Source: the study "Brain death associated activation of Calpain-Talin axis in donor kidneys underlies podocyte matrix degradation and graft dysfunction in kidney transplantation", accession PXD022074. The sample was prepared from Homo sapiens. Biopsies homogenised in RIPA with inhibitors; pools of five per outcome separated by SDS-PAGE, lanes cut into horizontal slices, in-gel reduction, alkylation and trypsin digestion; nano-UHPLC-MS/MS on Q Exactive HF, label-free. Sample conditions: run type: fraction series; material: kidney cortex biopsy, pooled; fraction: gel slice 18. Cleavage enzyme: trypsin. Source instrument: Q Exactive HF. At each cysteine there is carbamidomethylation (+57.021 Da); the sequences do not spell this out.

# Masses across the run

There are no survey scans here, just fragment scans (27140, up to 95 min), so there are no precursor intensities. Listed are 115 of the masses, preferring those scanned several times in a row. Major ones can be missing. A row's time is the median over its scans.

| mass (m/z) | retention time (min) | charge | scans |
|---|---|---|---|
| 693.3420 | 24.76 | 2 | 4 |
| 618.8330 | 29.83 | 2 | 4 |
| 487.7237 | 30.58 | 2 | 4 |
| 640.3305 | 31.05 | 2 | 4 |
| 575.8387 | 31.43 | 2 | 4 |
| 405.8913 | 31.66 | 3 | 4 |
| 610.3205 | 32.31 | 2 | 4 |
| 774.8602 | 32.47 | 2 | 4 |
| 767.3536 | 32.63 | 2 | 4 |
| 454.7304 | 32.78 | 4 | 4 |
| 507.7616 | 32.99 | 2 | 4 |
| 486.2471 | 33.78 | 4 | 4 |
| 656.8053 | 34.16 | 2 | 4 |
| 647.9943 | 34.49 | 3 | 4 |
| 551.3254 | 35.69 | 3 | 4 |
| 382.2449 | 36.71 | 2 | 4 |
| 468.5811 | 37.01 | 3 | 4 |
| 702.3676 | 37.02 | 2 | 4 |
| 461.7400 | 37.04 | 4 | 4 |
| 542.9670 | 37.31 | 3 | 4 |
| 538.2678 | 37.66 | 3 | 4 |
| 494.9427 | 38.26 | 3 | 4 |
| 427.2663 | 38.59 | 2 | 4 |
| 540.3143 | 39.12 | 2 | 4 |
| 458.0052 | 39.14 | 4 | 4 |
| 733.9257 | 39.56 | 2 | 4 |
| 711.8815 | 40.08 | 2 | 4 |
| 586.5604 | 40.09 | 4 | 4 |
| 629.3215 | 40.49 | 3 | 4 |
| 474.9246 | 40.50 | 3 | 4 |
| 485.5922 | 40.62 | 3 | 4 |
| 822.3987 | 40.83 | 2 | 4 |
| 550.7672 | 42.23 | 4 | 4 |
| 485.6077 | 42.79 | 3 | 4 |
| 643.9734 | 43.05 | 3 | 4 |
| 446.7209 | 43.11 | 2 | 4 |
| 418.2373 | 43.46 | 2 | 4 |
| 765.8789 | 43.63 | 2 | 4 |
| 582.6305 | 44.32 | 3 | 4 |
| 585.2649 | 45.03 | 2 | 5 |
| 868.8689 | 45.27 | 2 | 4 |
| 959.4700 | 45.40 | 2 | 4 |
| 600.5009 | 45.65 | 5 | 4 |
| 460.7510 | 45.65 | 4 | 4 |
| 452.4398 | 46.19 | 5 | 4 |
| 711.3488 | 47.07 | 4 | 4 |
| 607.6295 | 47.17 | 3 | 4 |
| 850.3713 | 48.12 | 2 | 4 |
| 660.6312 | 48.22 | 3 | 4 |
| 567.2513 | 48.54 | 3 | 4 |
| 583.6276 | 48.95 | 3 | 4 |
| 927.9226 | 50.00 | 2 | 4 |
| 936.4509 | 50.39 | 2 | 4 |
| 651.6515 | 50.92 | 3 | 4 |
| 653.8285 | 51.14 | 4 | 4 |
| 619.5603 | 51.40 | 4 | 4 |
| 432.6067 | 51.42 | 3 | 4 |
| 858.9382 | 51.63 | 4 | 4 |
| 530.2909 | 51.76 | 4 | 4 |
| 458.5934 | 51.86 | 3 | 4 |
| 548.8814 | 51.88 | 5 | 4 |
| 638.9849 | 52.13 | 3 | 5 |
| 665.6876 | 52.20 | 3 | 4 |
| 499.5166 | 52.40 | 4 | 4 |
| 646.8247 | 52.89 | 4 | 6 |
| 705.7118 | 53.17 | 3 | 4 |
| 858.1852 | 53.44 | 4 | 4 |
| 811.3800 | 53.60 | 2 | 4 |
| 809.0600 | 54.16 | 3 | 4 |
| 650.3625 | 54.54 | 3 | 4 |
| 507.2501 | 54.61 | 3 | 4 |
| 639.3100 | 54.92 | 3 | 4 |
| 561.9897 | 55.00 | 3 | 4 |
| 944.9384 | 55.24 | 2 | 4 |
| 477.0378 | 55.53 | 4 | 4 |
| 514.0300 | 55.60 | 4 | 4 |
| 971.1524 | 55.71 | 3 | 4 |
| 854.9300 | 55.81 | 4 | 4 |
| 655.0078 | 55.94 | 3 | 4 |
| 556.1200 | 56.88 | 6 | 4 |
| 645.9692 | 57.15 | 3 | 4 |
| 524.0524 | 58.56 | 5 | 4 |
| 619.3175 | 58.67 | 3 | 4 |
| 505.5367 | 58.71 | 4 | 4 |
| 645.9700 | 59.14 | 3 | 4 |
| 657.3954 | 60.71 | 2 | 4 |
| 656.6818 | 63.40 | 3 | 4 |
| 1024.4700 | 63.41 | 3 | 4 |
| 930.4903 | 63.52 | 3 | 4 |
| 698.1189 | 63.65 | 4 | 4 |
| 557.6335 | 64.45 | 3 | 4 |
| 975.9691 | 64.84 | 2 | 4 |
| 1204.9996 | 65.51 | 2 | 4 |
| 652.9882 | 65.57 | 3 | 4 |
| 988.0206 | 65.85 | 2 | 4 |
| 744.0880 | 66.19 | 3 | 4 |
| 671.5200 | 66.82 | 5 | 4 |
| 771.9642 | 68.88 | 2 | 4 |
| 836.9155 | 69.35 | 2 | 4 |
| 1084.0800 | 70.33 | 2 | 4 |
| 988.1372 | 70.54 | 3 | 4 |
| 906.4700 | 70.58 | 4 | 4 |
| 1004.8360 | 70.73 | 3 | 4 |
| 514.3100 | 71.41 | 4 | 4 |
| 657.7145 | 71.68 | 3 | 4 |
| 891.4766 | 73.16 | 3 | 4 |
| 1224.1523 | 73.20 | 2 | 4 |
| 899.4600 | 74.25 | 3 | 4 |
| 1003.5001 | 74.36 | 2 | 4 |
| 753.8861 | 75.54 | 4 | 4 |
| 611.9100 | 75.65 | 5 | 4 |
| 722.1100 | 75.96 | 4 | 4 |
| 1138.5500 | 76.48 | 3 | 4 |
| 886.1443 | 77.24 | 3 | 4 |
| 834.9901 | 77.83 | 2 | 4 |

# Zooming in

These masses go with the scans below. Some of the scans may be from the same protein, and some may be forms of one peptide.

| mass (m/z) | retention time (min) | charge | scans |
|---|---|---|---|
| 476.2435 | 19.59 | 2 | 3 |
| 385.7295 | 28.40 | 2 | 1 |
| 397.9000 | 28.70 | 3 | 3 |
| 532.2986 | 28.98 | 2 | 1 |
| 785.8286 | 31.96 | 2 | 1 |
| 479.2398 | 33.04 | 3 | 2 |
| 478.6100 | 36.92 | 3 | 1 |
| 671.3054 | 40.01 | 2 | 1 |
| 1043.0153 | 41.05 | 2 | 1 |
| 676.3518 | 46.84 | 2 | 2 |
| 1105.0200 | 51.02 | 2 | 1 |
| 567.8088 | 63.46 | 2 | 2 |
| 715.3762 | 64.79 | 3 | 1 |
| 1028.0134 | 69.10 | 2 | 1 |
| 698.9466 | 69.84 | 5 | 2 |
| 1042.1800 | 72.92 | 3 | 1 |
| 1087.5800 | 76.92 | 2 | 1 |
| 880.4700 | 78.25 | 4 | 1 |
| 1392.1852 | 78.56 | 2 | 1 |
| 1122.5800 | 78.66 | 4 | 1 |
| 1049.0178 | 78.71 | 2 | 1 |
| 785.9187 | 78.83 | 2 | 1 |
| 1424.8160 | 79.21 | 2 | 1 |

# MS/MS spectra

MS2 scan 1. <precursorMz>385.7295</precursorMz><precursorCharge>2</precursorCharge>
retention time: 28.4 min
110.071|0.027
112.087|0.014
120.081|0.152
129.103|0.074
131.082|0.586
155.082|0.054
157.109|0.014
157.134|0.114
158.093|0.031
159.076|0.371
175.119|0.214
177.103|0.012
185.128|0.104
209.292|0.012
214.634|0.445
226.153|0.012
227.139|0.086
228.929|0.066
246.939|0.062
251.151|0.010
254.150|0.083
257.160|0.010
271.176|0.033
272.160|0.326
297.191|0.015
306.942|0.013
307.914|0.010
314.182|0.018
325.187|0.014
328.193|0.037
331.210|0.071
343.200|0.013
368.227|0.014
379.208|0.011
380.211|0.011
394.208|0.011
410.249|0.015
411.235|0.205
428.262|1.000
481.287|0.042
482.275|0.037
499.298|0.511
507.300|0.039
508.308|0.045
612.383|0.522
Ions assigned:
y(1)	175.119
y(3)	331.210
y(4)	428.262
y(4)^2	214.634
y(5)	499.298
y(6)	612.383
b(2)	159.076
b(3)	272.160
b(4)	343.200
y(1)-H2O	157.109
y(1)-NH3	158.093
y(2)-NH3	257.160
y(3)-NH3	314.182
y(4)-H2O	410.249
y(4)-NH3	411.235
y(5)-NH3	482.275
b(3)-H2O	254.150
b(4)-H2O	325.187
a(2)	131.082
PG internal	155.082
AL-CO internal	157.134
AL internal	185.128
imm R-NH3	112.087
Peptide: SALAPGVR
Chance of being right: 99%

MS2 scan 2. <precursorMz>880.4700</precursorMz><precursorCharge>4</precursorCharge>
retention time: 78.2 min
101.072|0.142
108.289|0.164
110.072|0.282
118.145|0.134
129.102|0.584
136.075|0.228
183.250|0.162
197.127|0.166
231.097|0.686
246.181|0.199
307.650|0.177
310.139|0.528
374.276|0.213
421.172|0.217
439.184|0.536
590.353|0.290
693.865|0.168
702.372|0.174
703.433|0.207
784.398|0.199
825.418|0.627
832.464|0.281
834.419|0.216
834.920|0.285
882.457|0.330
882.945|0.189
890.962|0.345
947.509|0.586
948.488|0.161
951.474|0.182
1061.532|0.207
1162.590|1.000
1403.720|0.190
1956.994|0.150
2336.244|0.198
Ions assigned:
y(2)	246.181
y(3)	374.276
y(5)	590.353
y(6)	703.433
y(7)	832.464
y(8)	947.509
y(9)	1061.532
y(10)	1162.590
y(12)	1403.720
y(12)^2	702.372
y(1)-H2O	129.102
y(12)-NH3^2	693.865
b(3)-NH3	310.139
b(4)-NH3	439.184
b(14)-NH3^2	784.398
b(15)-H2O^2	834.419
b(15)-NH3^2	834.920
b(16)-H2O^2	890.962
a(1)	101.072
TE internal	231.097
imm H	110.072
imm Y	136.075
Peptide: QPTELDALVFGHLYTILTTQLTNDELSEKVK picked at isotope +2
Chance of being right: 60%
Other contenders: Q[+0.9840]PTELDALVFGHLYTILTTQLTNDELSEKVK picked at isotope +1 - 30%
A deamidated peptide is hard to tell from a heavier isotope of the unmodified one.

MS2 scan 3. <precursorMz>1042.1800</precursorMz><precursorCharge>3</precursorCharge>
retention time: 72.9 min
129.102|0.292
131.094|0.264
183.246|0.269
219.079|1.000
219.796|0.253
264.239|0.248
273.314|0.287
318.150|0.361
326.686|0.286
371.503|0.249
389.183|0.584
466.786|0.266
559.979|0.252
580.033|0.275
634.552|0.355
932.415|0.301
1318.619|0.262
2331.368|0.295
Ions assigned:
b(2)	219.079
b(3)	318.150
b(4)	389.183
b(23)^2	1318.619
y(1)-H2O	129.102
Peptide: SMVAVMDSDTTGKLGFEEFKYLWNNIK picked at isotope +1
Chance of being right: 55%

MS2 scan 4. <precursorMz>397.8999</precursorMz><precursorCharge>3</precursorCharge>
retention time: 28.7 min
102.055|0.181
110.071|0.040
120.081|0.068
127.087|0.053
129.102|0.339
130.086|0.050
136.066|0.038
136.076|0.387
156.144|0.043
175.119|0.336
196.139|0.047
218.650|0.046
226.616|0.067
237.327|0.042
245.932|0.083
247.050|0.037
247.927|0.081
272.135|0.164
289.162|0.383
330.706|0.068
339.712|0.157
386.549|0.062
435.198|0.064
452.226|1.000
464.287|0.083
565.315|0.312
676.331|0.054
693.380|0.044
Ions assigned:
y(1)	175.119
y(2)	289.162
y(3)	452.226
y(3)^2	226.616
y(4)	565.315
b(2)^2	129.102
y(2)-NH3	272.135
y(3)-NH3	435.198
imm E	102.055
imm Y	136.076
Peptide: KKLEQLYNR
Chance of being right: 99%

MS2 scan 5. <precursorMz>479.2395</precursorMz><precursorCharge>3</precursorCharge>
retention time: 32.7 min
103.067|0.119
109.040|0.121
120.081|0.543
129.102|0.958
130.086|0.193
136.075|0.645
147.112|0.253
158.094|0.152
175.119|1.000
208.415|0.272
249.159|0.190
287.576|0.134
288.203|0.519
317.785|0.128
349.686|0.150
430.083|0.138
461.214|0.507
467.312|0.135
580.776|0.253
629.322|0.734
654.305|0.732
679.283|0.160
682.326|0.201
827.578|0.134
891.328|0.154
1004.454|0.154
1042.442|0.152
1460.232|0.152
Ions assigned:
y(1)	175.119
y(2)	288.203
y(5)	629.322
y(9)^2	580.776
y(10)^2	654.305
y(1)-NH3	158.094
imm F	120.081
Peptide: KFMERDPDELR
Chance of being right: 90%

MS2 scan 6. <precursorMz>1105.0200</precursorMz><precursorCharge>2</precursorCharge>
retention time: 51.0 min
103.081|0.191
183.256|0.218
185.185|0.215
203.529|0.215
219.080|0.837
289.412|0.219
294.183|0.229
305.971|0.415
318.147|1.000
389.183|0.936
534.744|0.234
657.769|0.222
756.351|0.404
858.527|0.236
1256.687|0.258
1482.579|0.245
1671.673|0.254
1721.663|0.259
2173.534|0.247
Ions assigned:
y(2)	294.183
y(6)	756.351
b(2)	219.080
b(3)	318.147
b(4)	389.183
Peptide: SMVAVM[+15.9949]DSDTTGKLGFEEFK picked at isotope +1
Chance of being right: 90%

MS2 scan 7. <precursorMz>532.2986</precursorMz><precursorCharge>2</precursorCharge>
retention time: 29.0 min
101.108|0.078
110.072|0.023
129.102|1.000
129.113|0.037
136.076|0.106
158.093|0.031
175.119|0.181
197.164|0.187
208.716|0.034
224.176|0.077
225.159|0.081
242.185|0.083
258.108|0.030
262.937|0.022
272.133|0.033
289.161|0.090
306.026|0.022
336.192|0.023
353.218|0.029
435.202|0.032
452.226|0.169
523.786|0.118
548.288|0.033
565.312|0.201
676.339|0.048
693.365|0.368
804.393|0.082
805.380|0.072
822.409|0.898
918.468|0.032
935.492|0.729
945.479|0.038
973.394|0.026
Relative to scan 4, the neutral mass is about 128.10 Da lighter. Shared peaks include scan 4's y(1), y(2), y(3) and y(4).
Ions assigned:
y(1)	175.119
y(2)	289.161
y(3)	452.226
y(4)	565.312
y(5)	693.365
y(6)	822.409
y(7)	935.492
b(2)	242.185
y(1)-NH3	158.093
y(2)-NH3	272.133
y(3)-NH3	435.202
y(4)-NH3	548.288
y(5)-NH3	676.339
y(6)-H2O	804.393
y(6)-NH3	805.380
y(7)-NH3	918.468
b(2)-H2O	224.176
b(2)-NH3	225.159
b(3)-H2O	353.218
a(1)	101.108
precursor-NH3^2	523.786
EQ internal	258.108
imm R	129.113
imm Y	136.076
Peptide: KLEQLYNR
Chance of being right: 99%

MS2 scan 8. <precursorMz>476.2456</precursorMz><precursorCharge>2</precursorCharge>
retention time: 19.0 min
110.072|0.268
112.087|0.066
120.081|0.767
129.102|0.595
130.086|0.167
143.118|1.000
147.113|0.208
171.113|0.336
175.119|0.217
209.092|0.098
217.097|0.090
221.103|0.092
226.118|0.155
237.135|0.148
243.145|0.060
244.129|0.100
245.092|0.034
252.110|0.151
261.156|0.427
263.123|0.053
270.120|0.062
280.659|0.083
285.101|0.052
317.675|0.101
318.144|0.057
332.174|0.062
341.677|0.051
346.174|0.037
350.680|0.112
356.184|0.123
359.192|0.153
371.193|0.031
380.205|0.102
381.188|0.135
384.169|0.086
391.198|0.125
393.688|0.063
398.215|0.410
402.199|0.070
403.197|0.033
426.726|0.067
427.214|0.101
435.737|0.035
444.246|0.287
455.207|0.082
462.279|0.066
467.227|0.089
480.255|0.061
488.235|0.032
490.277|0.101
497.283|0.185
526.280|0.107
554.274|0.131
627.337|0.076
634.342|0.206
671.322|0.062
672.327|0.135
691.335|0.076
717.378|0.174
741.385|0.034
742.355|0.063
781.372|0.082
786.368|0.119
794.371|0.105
Ions assigned:
y(1)	147.113
y(2)	261.156
y(3)	398.215
y(4)	497.283
y(5)	634.342
y(5)^2	317.675
y(6)	781.372
b(2)	171.113
b(4)	455.207
b(5)	554.274
b(6)	691.335
b(6)^2	346.174
b(7)^2	403.197
y(1)-H2O	129.102
y(1)-NH3	130.086
y(2)-H2O	243.145
y(2)-NH3	244.129
y(3)-H2O	380.205
y(3)-NH3	381.188
y(4)-NH3	480.255
y(6)-CH4SO	717.378
b(5)-CH4SO	490.277
b(6)-CH4SO	627.337
a(2)	143.118
a(4)	427.214
a(5)	526.280
precursor-CH4SO^2	444.246
HV internal	237.135
HN internal	252.110
M[+15.9949]H internal	285.101
M[+15.9949]HV internal	384.169
HVHN internal	488.235
imm H	110.072
Peptide: GLM[+15.9949]HVHNK
Chance of being right: 99%

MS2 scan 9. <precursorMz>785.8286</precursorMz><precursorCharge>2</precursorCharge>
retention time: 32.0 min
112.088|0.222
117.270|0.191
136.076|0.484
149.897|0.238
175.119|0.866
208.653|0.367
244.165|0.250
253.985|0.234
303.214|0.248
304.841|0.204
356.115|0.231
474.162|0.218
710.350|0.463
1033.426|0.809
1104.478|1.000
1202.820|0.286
Ions assigned:
y(1)	175.119
y(2)	303.214
y(5)	710.350
y(8)	1104.478
imm R-NH3	112.088
imm Y	136.076
Peptide: ESSYACYYDEKR
Chance of being right: 90%

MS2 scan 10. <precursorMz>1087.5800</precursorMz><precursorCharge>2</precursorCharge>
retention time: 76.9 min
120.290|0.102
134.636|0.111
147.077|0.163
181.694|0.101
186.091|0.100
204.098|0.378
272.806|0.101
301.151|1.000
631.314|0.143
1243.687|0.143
Ions assigned:
y(1)	147.077
y(2)	204.098
y(3)	301.151
b(11)	1243.687
Peptide: LKAPFSELPFLPLYQEPGQ
Chance of being right: 60%

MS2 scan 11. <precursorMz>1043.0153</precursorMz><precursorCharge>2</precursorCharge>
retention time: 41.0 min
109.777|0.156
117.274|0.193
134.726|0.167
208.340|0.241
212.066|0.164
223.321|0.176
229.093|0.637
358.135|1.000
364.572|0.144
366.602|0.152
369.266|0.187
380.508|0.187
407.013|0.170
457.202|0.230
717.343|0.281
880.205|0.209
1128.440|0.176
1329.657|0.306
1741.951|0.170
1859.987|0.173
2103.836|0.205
Ions assigned:
y(6)	717.343
y(11)	1329.657
b(2)	229.093
b(3)	358.135
b(4)	457.202
b(2)-NH3	212.066
Peptide: NNEVWLIQKNEPTKENE
Chance of being right: 90%

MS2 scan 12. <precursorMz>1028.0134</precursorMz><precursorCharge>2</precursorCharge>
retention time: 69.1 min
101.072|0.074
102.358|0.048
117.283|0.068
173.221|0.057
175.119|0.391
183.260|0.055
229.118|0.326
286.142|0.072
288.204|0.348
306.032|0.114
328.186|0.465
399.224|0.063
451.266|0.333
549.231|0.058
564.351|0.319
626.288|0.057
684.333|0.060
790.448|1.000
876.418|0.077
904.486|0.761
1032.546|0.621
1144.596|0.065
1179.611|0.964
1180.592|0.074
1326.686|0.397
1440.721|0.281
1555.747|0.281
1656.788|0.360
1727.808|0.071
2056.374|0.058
Ions assigned:
y(1)	175.119
y(2)	288.204
y(3)	451.266
y(4)	564.351
y(6)	790.448
y(7)	904.486
y(8)	1032.546
y(9)	1179.611
y(10)	1326.686
y(11)	1440.721
y(12)	1555.747
y(13)	1656.788
b(2)	229.118
b(3)	328.186
b(4)	399.224
b(8)	876.418
imm Q	101.072
Peptide: LDVATDNFFQNPELYIR
Chance of being right: 99%

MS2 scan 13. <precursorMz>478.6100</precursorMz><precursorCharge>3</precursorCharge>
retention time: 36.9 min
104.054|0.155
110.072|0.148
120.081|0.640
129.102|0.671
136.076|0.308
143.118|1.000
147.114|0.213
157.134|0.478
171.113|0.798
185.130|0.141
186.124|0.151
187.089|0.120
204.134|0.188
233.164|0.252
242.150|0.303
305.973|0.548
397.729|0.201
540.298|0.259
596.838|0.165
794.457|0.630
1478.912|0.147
Ions assigned:
y(1)	147.114
y(2)	204.134
y(7)	794.457
y(7)^2	397.729
y(10)^2	540.298
y(11)^2	596.838
b(2)	171.113
b(3)	242.150
y(1)-H2O	129.102
y(2)-H2O	186.124
a(2)	143.118
AL-CO internal	157.134
AL internal	185.130
imm H	110.072
Peptide: VAALGLDPDKHLGK
Chance of being right: 90%

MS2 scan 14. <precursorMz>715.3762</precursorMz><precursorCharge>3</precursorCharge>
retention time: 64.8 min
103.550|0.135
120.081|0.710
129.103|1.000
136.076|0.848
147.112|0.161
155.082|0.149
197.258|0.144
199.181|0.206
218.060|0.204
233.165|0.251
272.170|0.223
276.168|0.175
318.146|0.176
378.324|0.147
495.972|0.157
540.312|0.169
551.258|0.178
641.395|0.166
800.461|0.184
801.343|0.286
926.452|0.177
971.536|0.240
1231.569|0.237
Ions assigned:
y(1)	147.112
y(5)	551.258
y(7)	801.343
y(11)	1231.569
b(6)	540.312
b(8)	800.461
y(1)-H2O	129.103
PG internal	155.082
PGY internal	318.146
imm F	120.081
imm Y	136.076
Peptide: GKSPGIIFIPGYLSYMN[+0.9840]GTK
Chance of being right: 80%

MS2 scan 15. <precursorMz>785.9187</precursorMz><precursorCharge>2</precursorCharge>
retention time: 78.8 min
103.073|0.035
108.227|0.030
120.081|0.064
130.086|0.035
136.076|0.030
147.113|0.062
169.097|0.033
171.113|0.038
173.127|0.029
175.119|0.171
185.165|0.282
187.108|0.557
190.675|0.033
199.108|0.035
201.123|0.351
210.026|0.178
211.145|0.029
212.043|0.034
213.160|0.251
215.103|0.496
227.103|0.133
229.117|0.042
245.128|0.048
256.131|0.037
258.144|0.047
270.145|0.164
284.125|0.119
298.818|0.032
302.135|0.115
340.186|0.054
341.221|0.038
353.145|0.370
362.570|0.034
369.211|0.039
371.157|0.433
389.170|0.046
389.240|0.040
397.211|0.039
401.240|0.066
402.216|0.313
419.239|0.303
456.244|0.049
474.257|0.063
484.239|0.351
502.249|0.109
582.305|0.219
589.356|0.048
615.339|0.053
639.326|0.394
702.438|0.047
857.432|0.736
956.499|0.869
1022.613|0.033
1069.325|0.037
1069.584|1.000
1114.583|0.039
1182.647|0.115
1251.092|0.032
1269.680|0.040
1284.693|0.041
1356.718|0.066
Ions assigned:
y(1)	175.119
y(3)	419.239
y(4)	582.305
y(5)	639.326
y(7)	857.432
y(8)	956.499
y(9)	1069.584
y(12)	1356.718
b(2)	215.103
b(3)	302.135
b(4)	389.170
b(5)	502.249
b(6)	615.339
y(3)-NH3	402.216
b(3)-H2O	284.125
b(4)-H2O	371.157
b(5)-H2O	484.239
a(2)	187.108
a(5)	474.257
VA internal	171.113
SI-CO internal	173.127
IV-CO internal	185.165
SI internal	201.123
IV internal	213.160
PF internal	245.128
SSII internal	401.240
imm F	120.081
imm Y	136.076
Peptide: DVSSIIVAFGYPFR
Chance of being right: 99%

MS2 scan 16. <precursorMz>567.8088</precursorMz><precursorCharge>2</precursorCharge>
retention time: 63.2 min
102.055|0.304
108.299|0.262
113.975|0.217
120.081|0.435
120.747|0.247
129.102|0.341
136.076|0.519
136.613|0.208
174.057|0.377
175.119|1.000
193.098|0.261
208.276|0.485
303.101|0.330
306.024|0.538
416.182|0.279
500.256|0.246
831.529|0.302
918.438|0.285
Ions assigned:
y(1)	175.119
b(1)	174.057
b(2)	303.101
b(3)	416.182
imm E	102.055
imm F	120.081
Peptide: [+26.0157]-M[+15.9949]ELFLAGRR
Chance of being right: 90%

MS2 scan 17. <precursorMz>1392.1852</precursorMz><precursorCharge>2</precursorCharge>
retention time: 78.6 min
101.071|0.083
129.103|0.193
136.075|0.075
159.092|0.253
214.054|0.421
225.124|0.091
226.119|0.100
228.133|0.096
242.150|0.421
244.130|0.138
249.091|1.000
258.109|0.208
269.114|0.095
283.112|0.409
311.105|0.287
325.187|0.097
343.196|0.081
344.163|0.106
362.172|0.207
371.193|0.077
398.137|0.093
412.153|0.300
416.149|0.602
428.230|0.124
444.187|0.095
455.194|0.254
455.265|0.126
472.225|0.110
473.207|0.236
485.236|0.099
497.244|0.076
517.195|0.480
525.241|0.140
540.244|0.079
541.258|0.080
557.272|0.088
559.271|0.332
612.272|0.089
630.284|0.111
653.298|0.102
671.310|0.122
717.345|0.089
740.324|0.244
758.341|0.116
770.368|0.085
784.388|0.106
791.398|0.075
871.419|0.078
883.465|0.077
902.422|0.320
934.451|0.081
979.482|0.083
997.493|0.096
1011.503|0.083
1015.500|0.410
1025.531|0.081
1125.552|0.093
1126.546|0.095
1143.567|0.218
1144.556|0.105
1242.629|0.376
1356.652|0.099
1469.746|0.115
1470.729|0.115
Ions assigned:
y(2)	269.114
y(3)	416.149
y(4)	517.195
y(5)	630.284
y(6)	758.341
y(7)	871.419
b(5)	559.271
b(7)	717.345
b(9)	902.422
b(10)	1015.500
b(11)	1143.567
b(12)	1242.629
b(13)	1356.652
b(14)	1469.746
y(3)-H2O	398.137
y(5)-H2O	612.272
y(6)-H2O	740.324
b(5)-H2O	541.258
b(10)-H2O	997.493
b(11)-H2O	1125.552
b(11)-NH3	1126.546
QLT-H2O internal	325.187
QLT internal	343.196
LTM[+15.9949]-H2O internal	344.163
LTM[+15.9949] internal	362.172
IQE internal	371.193
TM[+15.9949]Y internal	412.153
WLQ internal	428.230
QEW internal	444.187
NIQE internal	485.236
LTM[+15.9949]Y internal	525.241
IQEW internal	557.272
imm Q	101.071
imm Y	136.075
imm W	159.092
Peptide: SLDKDGTGQIQVNIQEWLQLTM[+15.9949]YS
Chance of being right: 99%

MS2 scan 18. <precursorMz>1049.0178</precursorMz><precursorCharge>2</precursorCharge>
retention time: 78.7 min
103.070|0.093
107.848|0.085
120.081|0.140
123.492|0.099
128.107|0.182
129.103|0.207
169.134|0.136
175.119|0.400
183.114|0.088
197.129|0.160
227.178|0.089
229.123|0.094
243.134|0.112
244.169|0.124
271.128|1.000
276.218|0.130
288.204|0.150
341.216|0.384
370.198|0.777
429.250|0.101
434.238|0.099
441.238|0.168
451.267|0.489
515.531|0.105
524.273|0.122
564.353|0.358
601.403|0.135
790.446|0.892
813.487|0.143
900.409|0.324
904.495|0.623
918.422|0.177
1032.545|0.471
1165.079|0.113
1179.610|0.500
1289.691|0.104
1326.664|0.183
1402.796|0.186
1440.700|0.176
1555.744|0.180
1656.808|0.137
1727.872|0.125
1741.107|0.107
Relative to scan 12, this peptide measures about 42.01 Da heavier. Recurring here: scan 12's y(6), y(7), y(8), y(9), y(10), y(11), y(12) and y(13). Shifted by that mass: scan 12's b(2) to 271.128, b(3) to 370.198, b(4) to 441.238, b(8) to 918.422.
Ions assigned:
y(1)	175.119
y(2)	288.204
y(3)	451.267
y(4)	564.353
y(6)	790.446
y(7)	904.495
y(8)	1032.545
y(9)	1179.610
y(10)	1326.664
y(11)	1440.700
y(12)	1555.744
y(13)	1656.808
y(14)	1727.872
b(2)	271.128
b(3)	370.198
b(4)	441.238
b(8)	918.422
y(3)-NH3	434.238
b(5)-H2O	524.273
b(8)-H2O	900.409
a(1)	128.107
a(2)	243.134
imm F	120.081
Peptide: [+42.0106]-LDVATDNFFQNPELYIR
Chance of being right: 85%

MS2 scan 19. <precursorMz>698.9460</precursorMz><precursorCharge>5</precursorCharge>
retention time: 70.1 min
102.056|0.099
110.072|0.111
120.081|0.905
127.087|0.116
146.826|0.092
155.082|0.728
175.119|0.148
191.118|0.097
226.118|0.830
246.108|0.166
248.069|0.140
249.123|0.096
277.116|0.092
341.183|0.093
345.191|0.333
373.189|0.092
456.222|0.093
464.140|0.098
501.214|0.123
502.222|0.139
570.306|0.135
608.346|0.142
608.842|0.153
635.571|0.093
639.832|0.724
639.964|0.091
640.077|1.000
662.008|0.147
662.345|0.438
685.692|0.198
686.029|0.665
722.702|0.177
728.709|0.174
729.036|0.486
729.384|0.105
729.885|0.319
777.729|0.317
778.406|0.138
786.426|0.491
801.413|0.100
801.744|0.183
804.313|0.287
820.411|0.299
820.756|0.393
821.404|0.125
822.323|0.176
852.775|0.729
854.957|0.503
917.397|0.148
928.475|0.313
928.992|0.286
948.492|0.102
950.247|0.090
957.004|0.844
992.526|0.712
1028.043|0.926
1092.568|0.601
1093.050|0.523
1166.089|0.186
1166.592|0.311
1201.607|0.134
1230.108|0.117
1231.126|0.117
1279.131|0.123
Ions assigned:
y(1)	175.119
y(9)^2	608.346
y(11)^2	729.885
y(12)^2	786.426
y(13)^2	854.957
y(13)^3	570.306
y(14)^2	928.475
y(15)^2	957.004
y(16)^2	992.526
y(16)^3	662.008
y(17)^2	1028.043
y(17)^3	685.692
y(18)^2	1092.568
y(18)^3	728.709
y(19)^2	1166.089
y(19)^3	777.729
y(20)^2	1201.607
y(20)^3	801.413
y(21)^2	1230.108
y(21)^3	820.411
y(22)^3	852.775
b(3)	246.108
b(8)	822.323
y(7)-NH3	948.492
b(4)-H2O	341.183
b(5)-H2O	501.214
b(8)-H2O	804.313
b(9)-H2O	917.397
PG-CO internal	127.087
PG internal	155.082
PGA internal	226.118
CS internal	248.069
FE-CO internal	249.123
FE internal	277.116
PGAF internal	373.189
CSSE internal	464.140
imm E	102.056
imm H	110.072
imm F	120.081
y(9)^2+i	608.842
y(20)^3+i	801.744
y(19)^2+i	1166.592
Peptide: SGTICSSELPGAFEAAGFHLNEHLYNMIIRR
Chance of being right: 99%

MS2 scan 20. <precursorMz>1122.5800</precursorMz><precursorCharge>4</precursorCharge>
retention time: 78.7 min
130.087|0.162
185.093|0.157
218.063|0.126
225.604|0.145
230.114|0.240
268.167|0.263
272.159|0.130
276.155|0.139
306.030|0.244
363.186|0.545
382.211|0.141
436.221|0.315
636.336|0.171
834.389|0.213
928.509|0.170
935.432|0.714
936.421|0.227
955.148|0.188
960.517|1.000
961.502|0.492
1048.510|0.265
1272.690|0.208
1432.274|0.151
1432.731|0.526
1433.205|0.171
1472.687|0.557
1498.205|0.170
Ions assigned:
y(2)	276.155
y(3)	363.186
y(7)	834.389
y(8)	935.432
y(9)	1048.510
b(3)	272.159
y(1)-NH3	130.087
b(4)-H2O	382.211
b(25)-NH3^2	1432.731
Peptide: LGTQPYFFNKQPTELDALVFGHLYTILTTQLTNDELSEK picked at isotope +2
Chance of being right: 45%
Other contenders: LGTQPYFFN[+0.9840]KQPTELDALVFGHLYTILTTQLTNDELSEK picked at isotope +1 - 10%
A deamidated peptide is hard to tell from a heavier isotope of the unmodified one.

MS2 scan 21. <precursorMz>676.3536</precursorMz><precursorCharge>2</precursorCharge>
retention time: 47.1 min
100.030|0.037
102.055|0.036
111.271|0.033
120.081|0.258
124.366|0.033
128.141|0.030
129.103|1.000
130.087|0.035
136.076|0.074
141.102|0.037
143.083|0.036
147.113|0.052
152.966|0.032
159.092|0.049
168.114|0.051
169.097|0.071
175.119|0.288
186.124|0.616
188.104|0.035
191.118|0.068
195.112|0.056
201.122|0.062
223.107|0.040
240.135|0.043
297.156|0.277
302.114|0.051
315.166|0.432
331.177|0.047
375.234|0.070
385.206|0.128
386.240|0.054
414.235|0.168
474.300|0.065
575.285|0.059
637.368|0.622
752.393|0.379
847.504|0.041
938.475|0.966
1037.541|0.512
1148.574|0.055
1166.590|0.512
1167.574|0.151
Ions assigned:
y(1)	175.119
y(3)	375.234
y(4)	474.300
y(5)	637.368
y(6)	752.393
y(7)	938.475
y(8)	1037.541
y(9)	1166.590
b(2)	186.124
b(3)	315.166
b(4)	414.235
y(9)-H2O	1148.574
y(9)-NH3^2	575.285
b(2)-H2O	168.114
b(2)-NH3	169.097
b(3)-H2O	297.156
a(4)	386.240
VT internal	201.122
WD internal	302.114
imm E	102.055
imm Y	136.076
imm W	159.092
Peptide: GKEVWDYVTVR
Chance of being right: 99%

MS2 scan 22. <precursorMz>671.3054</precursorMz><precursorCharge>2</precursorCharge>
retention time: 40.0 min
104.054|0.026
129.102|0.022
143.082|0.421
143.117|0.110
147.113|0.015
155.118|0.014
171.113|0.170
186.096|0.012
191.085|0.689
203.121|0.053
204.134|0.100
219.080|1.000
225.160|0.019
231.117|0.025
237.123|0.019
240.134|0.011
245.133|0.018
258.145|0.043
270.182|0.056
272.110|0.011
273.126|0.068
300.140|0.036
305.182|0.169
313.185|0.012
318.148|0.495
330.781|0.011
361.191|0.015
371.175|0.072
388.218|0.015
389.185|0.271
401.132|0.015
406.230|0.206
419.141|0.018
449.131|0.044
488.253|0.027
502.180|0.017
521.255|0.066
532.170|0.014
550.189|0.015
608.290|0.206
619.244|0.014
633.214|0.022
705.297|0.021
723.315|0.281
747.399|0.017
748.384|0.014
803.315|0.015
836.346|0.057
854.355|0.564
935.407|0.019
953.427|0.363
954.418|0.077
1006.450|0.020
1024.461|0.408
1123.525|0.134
Ions assigned:
y(1)	147.113
y(2)	204.134
y(3)	305.182
y(4)	406.230
y(5)	521.255
y(6)	608.290
y(7)	723.315
y(8)	854.355
y(9)	953.427
y(10)	1024.461
y(11)	1123.525
b(2)	219.080
b(3)	318.148
b(4)	389.185
b(5)	488.253
y(1)-H2O	129.102
y(4)-H2O	388.218
y(8)-H2O	836.346
y(9)-H2O	935.407
y(10)-H2O	1006.450
b(3)-H2O	300.140
b(4)-H2O	371.175
a(2)	191.085
a(4)	361.191
VA-CO internal	143.117
VA internal	171.113
MV-CO internal	203.121
MV internal	231.117
VAV internal	270.182
DSDT internal	419.141
MDSD internal	449.131
imm M	104.054
Peptide: SMVAVMDSDTTGK
Chance of being right: 99%

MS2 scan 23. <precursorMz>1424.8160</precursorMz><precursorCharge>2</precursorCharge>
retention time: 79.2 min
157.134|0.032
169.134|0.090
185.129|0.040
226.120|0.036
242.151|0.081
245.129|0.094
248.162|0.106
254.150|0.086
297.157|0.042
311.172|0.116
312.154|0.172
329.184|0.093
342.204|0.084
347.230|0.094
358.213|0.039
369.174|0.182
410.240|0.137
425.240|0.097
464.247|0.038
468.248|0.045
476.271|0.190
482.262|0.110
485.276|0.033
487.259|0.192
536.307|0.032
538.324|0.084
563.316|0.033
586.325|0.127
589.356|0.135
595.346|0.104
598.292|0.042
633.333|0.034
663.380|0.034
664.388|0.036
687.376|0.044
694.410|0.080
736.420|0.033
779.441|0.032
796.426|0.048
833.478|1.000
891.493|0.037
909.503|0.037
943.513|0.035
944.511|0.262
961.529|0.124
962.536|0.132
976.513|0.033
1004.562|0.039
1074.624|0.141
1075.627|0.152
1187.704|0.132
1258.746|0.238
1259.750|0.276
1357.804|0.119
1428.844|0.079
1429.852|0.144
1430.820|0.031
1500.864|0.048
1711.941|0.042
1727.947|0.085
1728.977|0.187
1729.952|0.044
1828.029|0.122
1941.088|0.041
Ions assigned:
y(2)	248.162
y(3)	347.230
y(4)	476.271
y(5)	589.356
y(6)	736.420
y(7)	833.478
y(8)	961.529
y(9)	1074.624
y(10)	1187.704
y(11)	1258.746
y(12)	1357.804
y(13)	1428.844
y(16)	1727.947
b(2)	185.129
b(3)	242.151
b(4)	329.184
b(6)	485.276
b(9)	796.426
b(10)	909.503
y(8)-H2O	943.513
y(8)-NH3	944.511
y(20)-H2O^2	1075.627
b(4)-H2O	311.172
b(5)-H2O	410.240
b(8)-H2O	663.380
b(10)-H2O	891.493
b(11)-H2O	1004.562
a(2)	157.134
QP internal	226.120
PF internal	245.129
VGP internal	254.150
PVD internal	312.154
DLL internal	342.204
PFL internal	358.213
GPVD internal	369.174
PVDL internal	425.240
PFLE internal	487.259
PVDLL internal	538.324
PFLEV internal	586.325
PFLEVT internal	687.376
y(8)+i	962.536
y(11)+i	1259.750
Peptide: ALGSVGPVDLLVNNAAVALLQPFLEVTK
Chance of being right: 99%

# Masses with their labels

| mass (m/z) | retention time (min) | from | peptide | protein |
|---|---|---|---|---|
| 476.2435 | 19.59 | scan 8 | GLM[+15.9949]HVHNK | GNPDA2 |
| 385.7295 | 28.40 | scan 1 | SALAPGVR | RNF114 |
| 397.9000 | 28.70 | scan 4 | KKLEQLYNR | DCUN1D1 |
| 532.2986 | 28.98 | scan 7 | KLEQLYNR | DCUN1D1 |
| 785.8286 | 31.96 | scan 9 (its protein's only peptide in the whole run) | ESSYACYYDEKR | LGMN (rests on one peptide) |
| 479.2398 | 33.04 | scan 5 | KFMERDPDELR | UCHL3 |
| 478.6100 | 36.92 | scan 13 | VAALGLDPDKHLGK | DPH6 |
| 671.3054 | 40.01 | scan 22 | SMVAVMDSDTTGK | CAPNS1 |
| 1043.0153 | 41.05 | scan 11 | NNEVWLIQKNEPTKENE | HEBP2 |
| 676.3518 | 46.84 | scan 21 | GKEVWDYVTVR | SCPEP1 |
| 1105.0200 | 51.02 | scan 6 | SMVAVM[+15.9949]DSDTTGKLGFEEFK picked at isotope +1 | CAPNS1 |
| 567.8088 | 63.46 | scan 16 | [+26.0157]-M[+15.9949]ELFLAGRR | DCXR |
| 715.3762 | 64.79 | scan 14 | GKSPGIIFIPGYLSYMN[+0.9840]GTK (uncertain) | ABHD10, if the peptide is right |
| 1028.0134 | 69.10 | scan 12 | LDVATDNFFQNPELYIR | DCUN1D1 |
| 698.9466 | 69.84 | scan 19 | SGTICSSELPGAFEAAGFHLNEHLYNMIIRR | CAPNS1 |
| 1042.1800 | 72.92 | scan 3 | SMVAVMDSDTTGKLGFEEFKYLWNNIK picked at isotope +1 (uncertain) | CAPNS1, if the peptide is right |
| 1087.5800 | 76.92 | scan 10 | LKAPFSELPFLPLYQEPGQ (uncertain) | NRIP2, if the peptide is right |
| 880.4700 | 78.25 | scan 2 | QPTELDALVFGHLYTILTTQLTNDELSEKVK picked at isotope +2 (uncertain) | MTX2 |
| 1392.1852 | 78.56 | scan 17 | SLDKDGTGQIQVNIQEWLQLTM[+15.9949]YS | CAPNS1 |
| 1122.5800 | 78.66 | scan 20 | LGTQPYFFNKQPTELDALVFGHLYTILTTQLTNDELSEK picked at isotope +2 (only a guess) | MTX2, if the peptide is right |
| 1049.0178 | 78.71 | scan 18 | [+42.0106]-LDVATDNFFQNPELYIR | DCUN1D1 |
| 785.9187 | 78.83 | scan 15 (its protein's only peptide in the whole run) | DVSSIIVAFGYPFR | SYPL2 (rests on one peptide) |
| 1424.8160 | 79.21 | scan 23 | ALGSVGPVDLLVNNAAVALLQPFLEVTK | DCXR |

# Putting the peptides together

- Scans 4, 7, 12 and 18: 3 peptides of DCN1-like protein 1 (DCUN1D1, Q96GG9). These scans cover residues 37-53 and 63-71 of its 259 residues.
- Scans 6, 17, 19 and 22: 4 peptides of Calpain small subunit 1 (CAPNS1, P04632). These scans cover residues 146-165, 186-216 and 245-268 of its 268 residues. Scan 3 may belong here too.
- Scans 16 and 23: 2 peptides of L-xylulose reductase (DCXR, Q7Z4W1). These scans cover residues 1-9 and 70-97 of its 244 residues.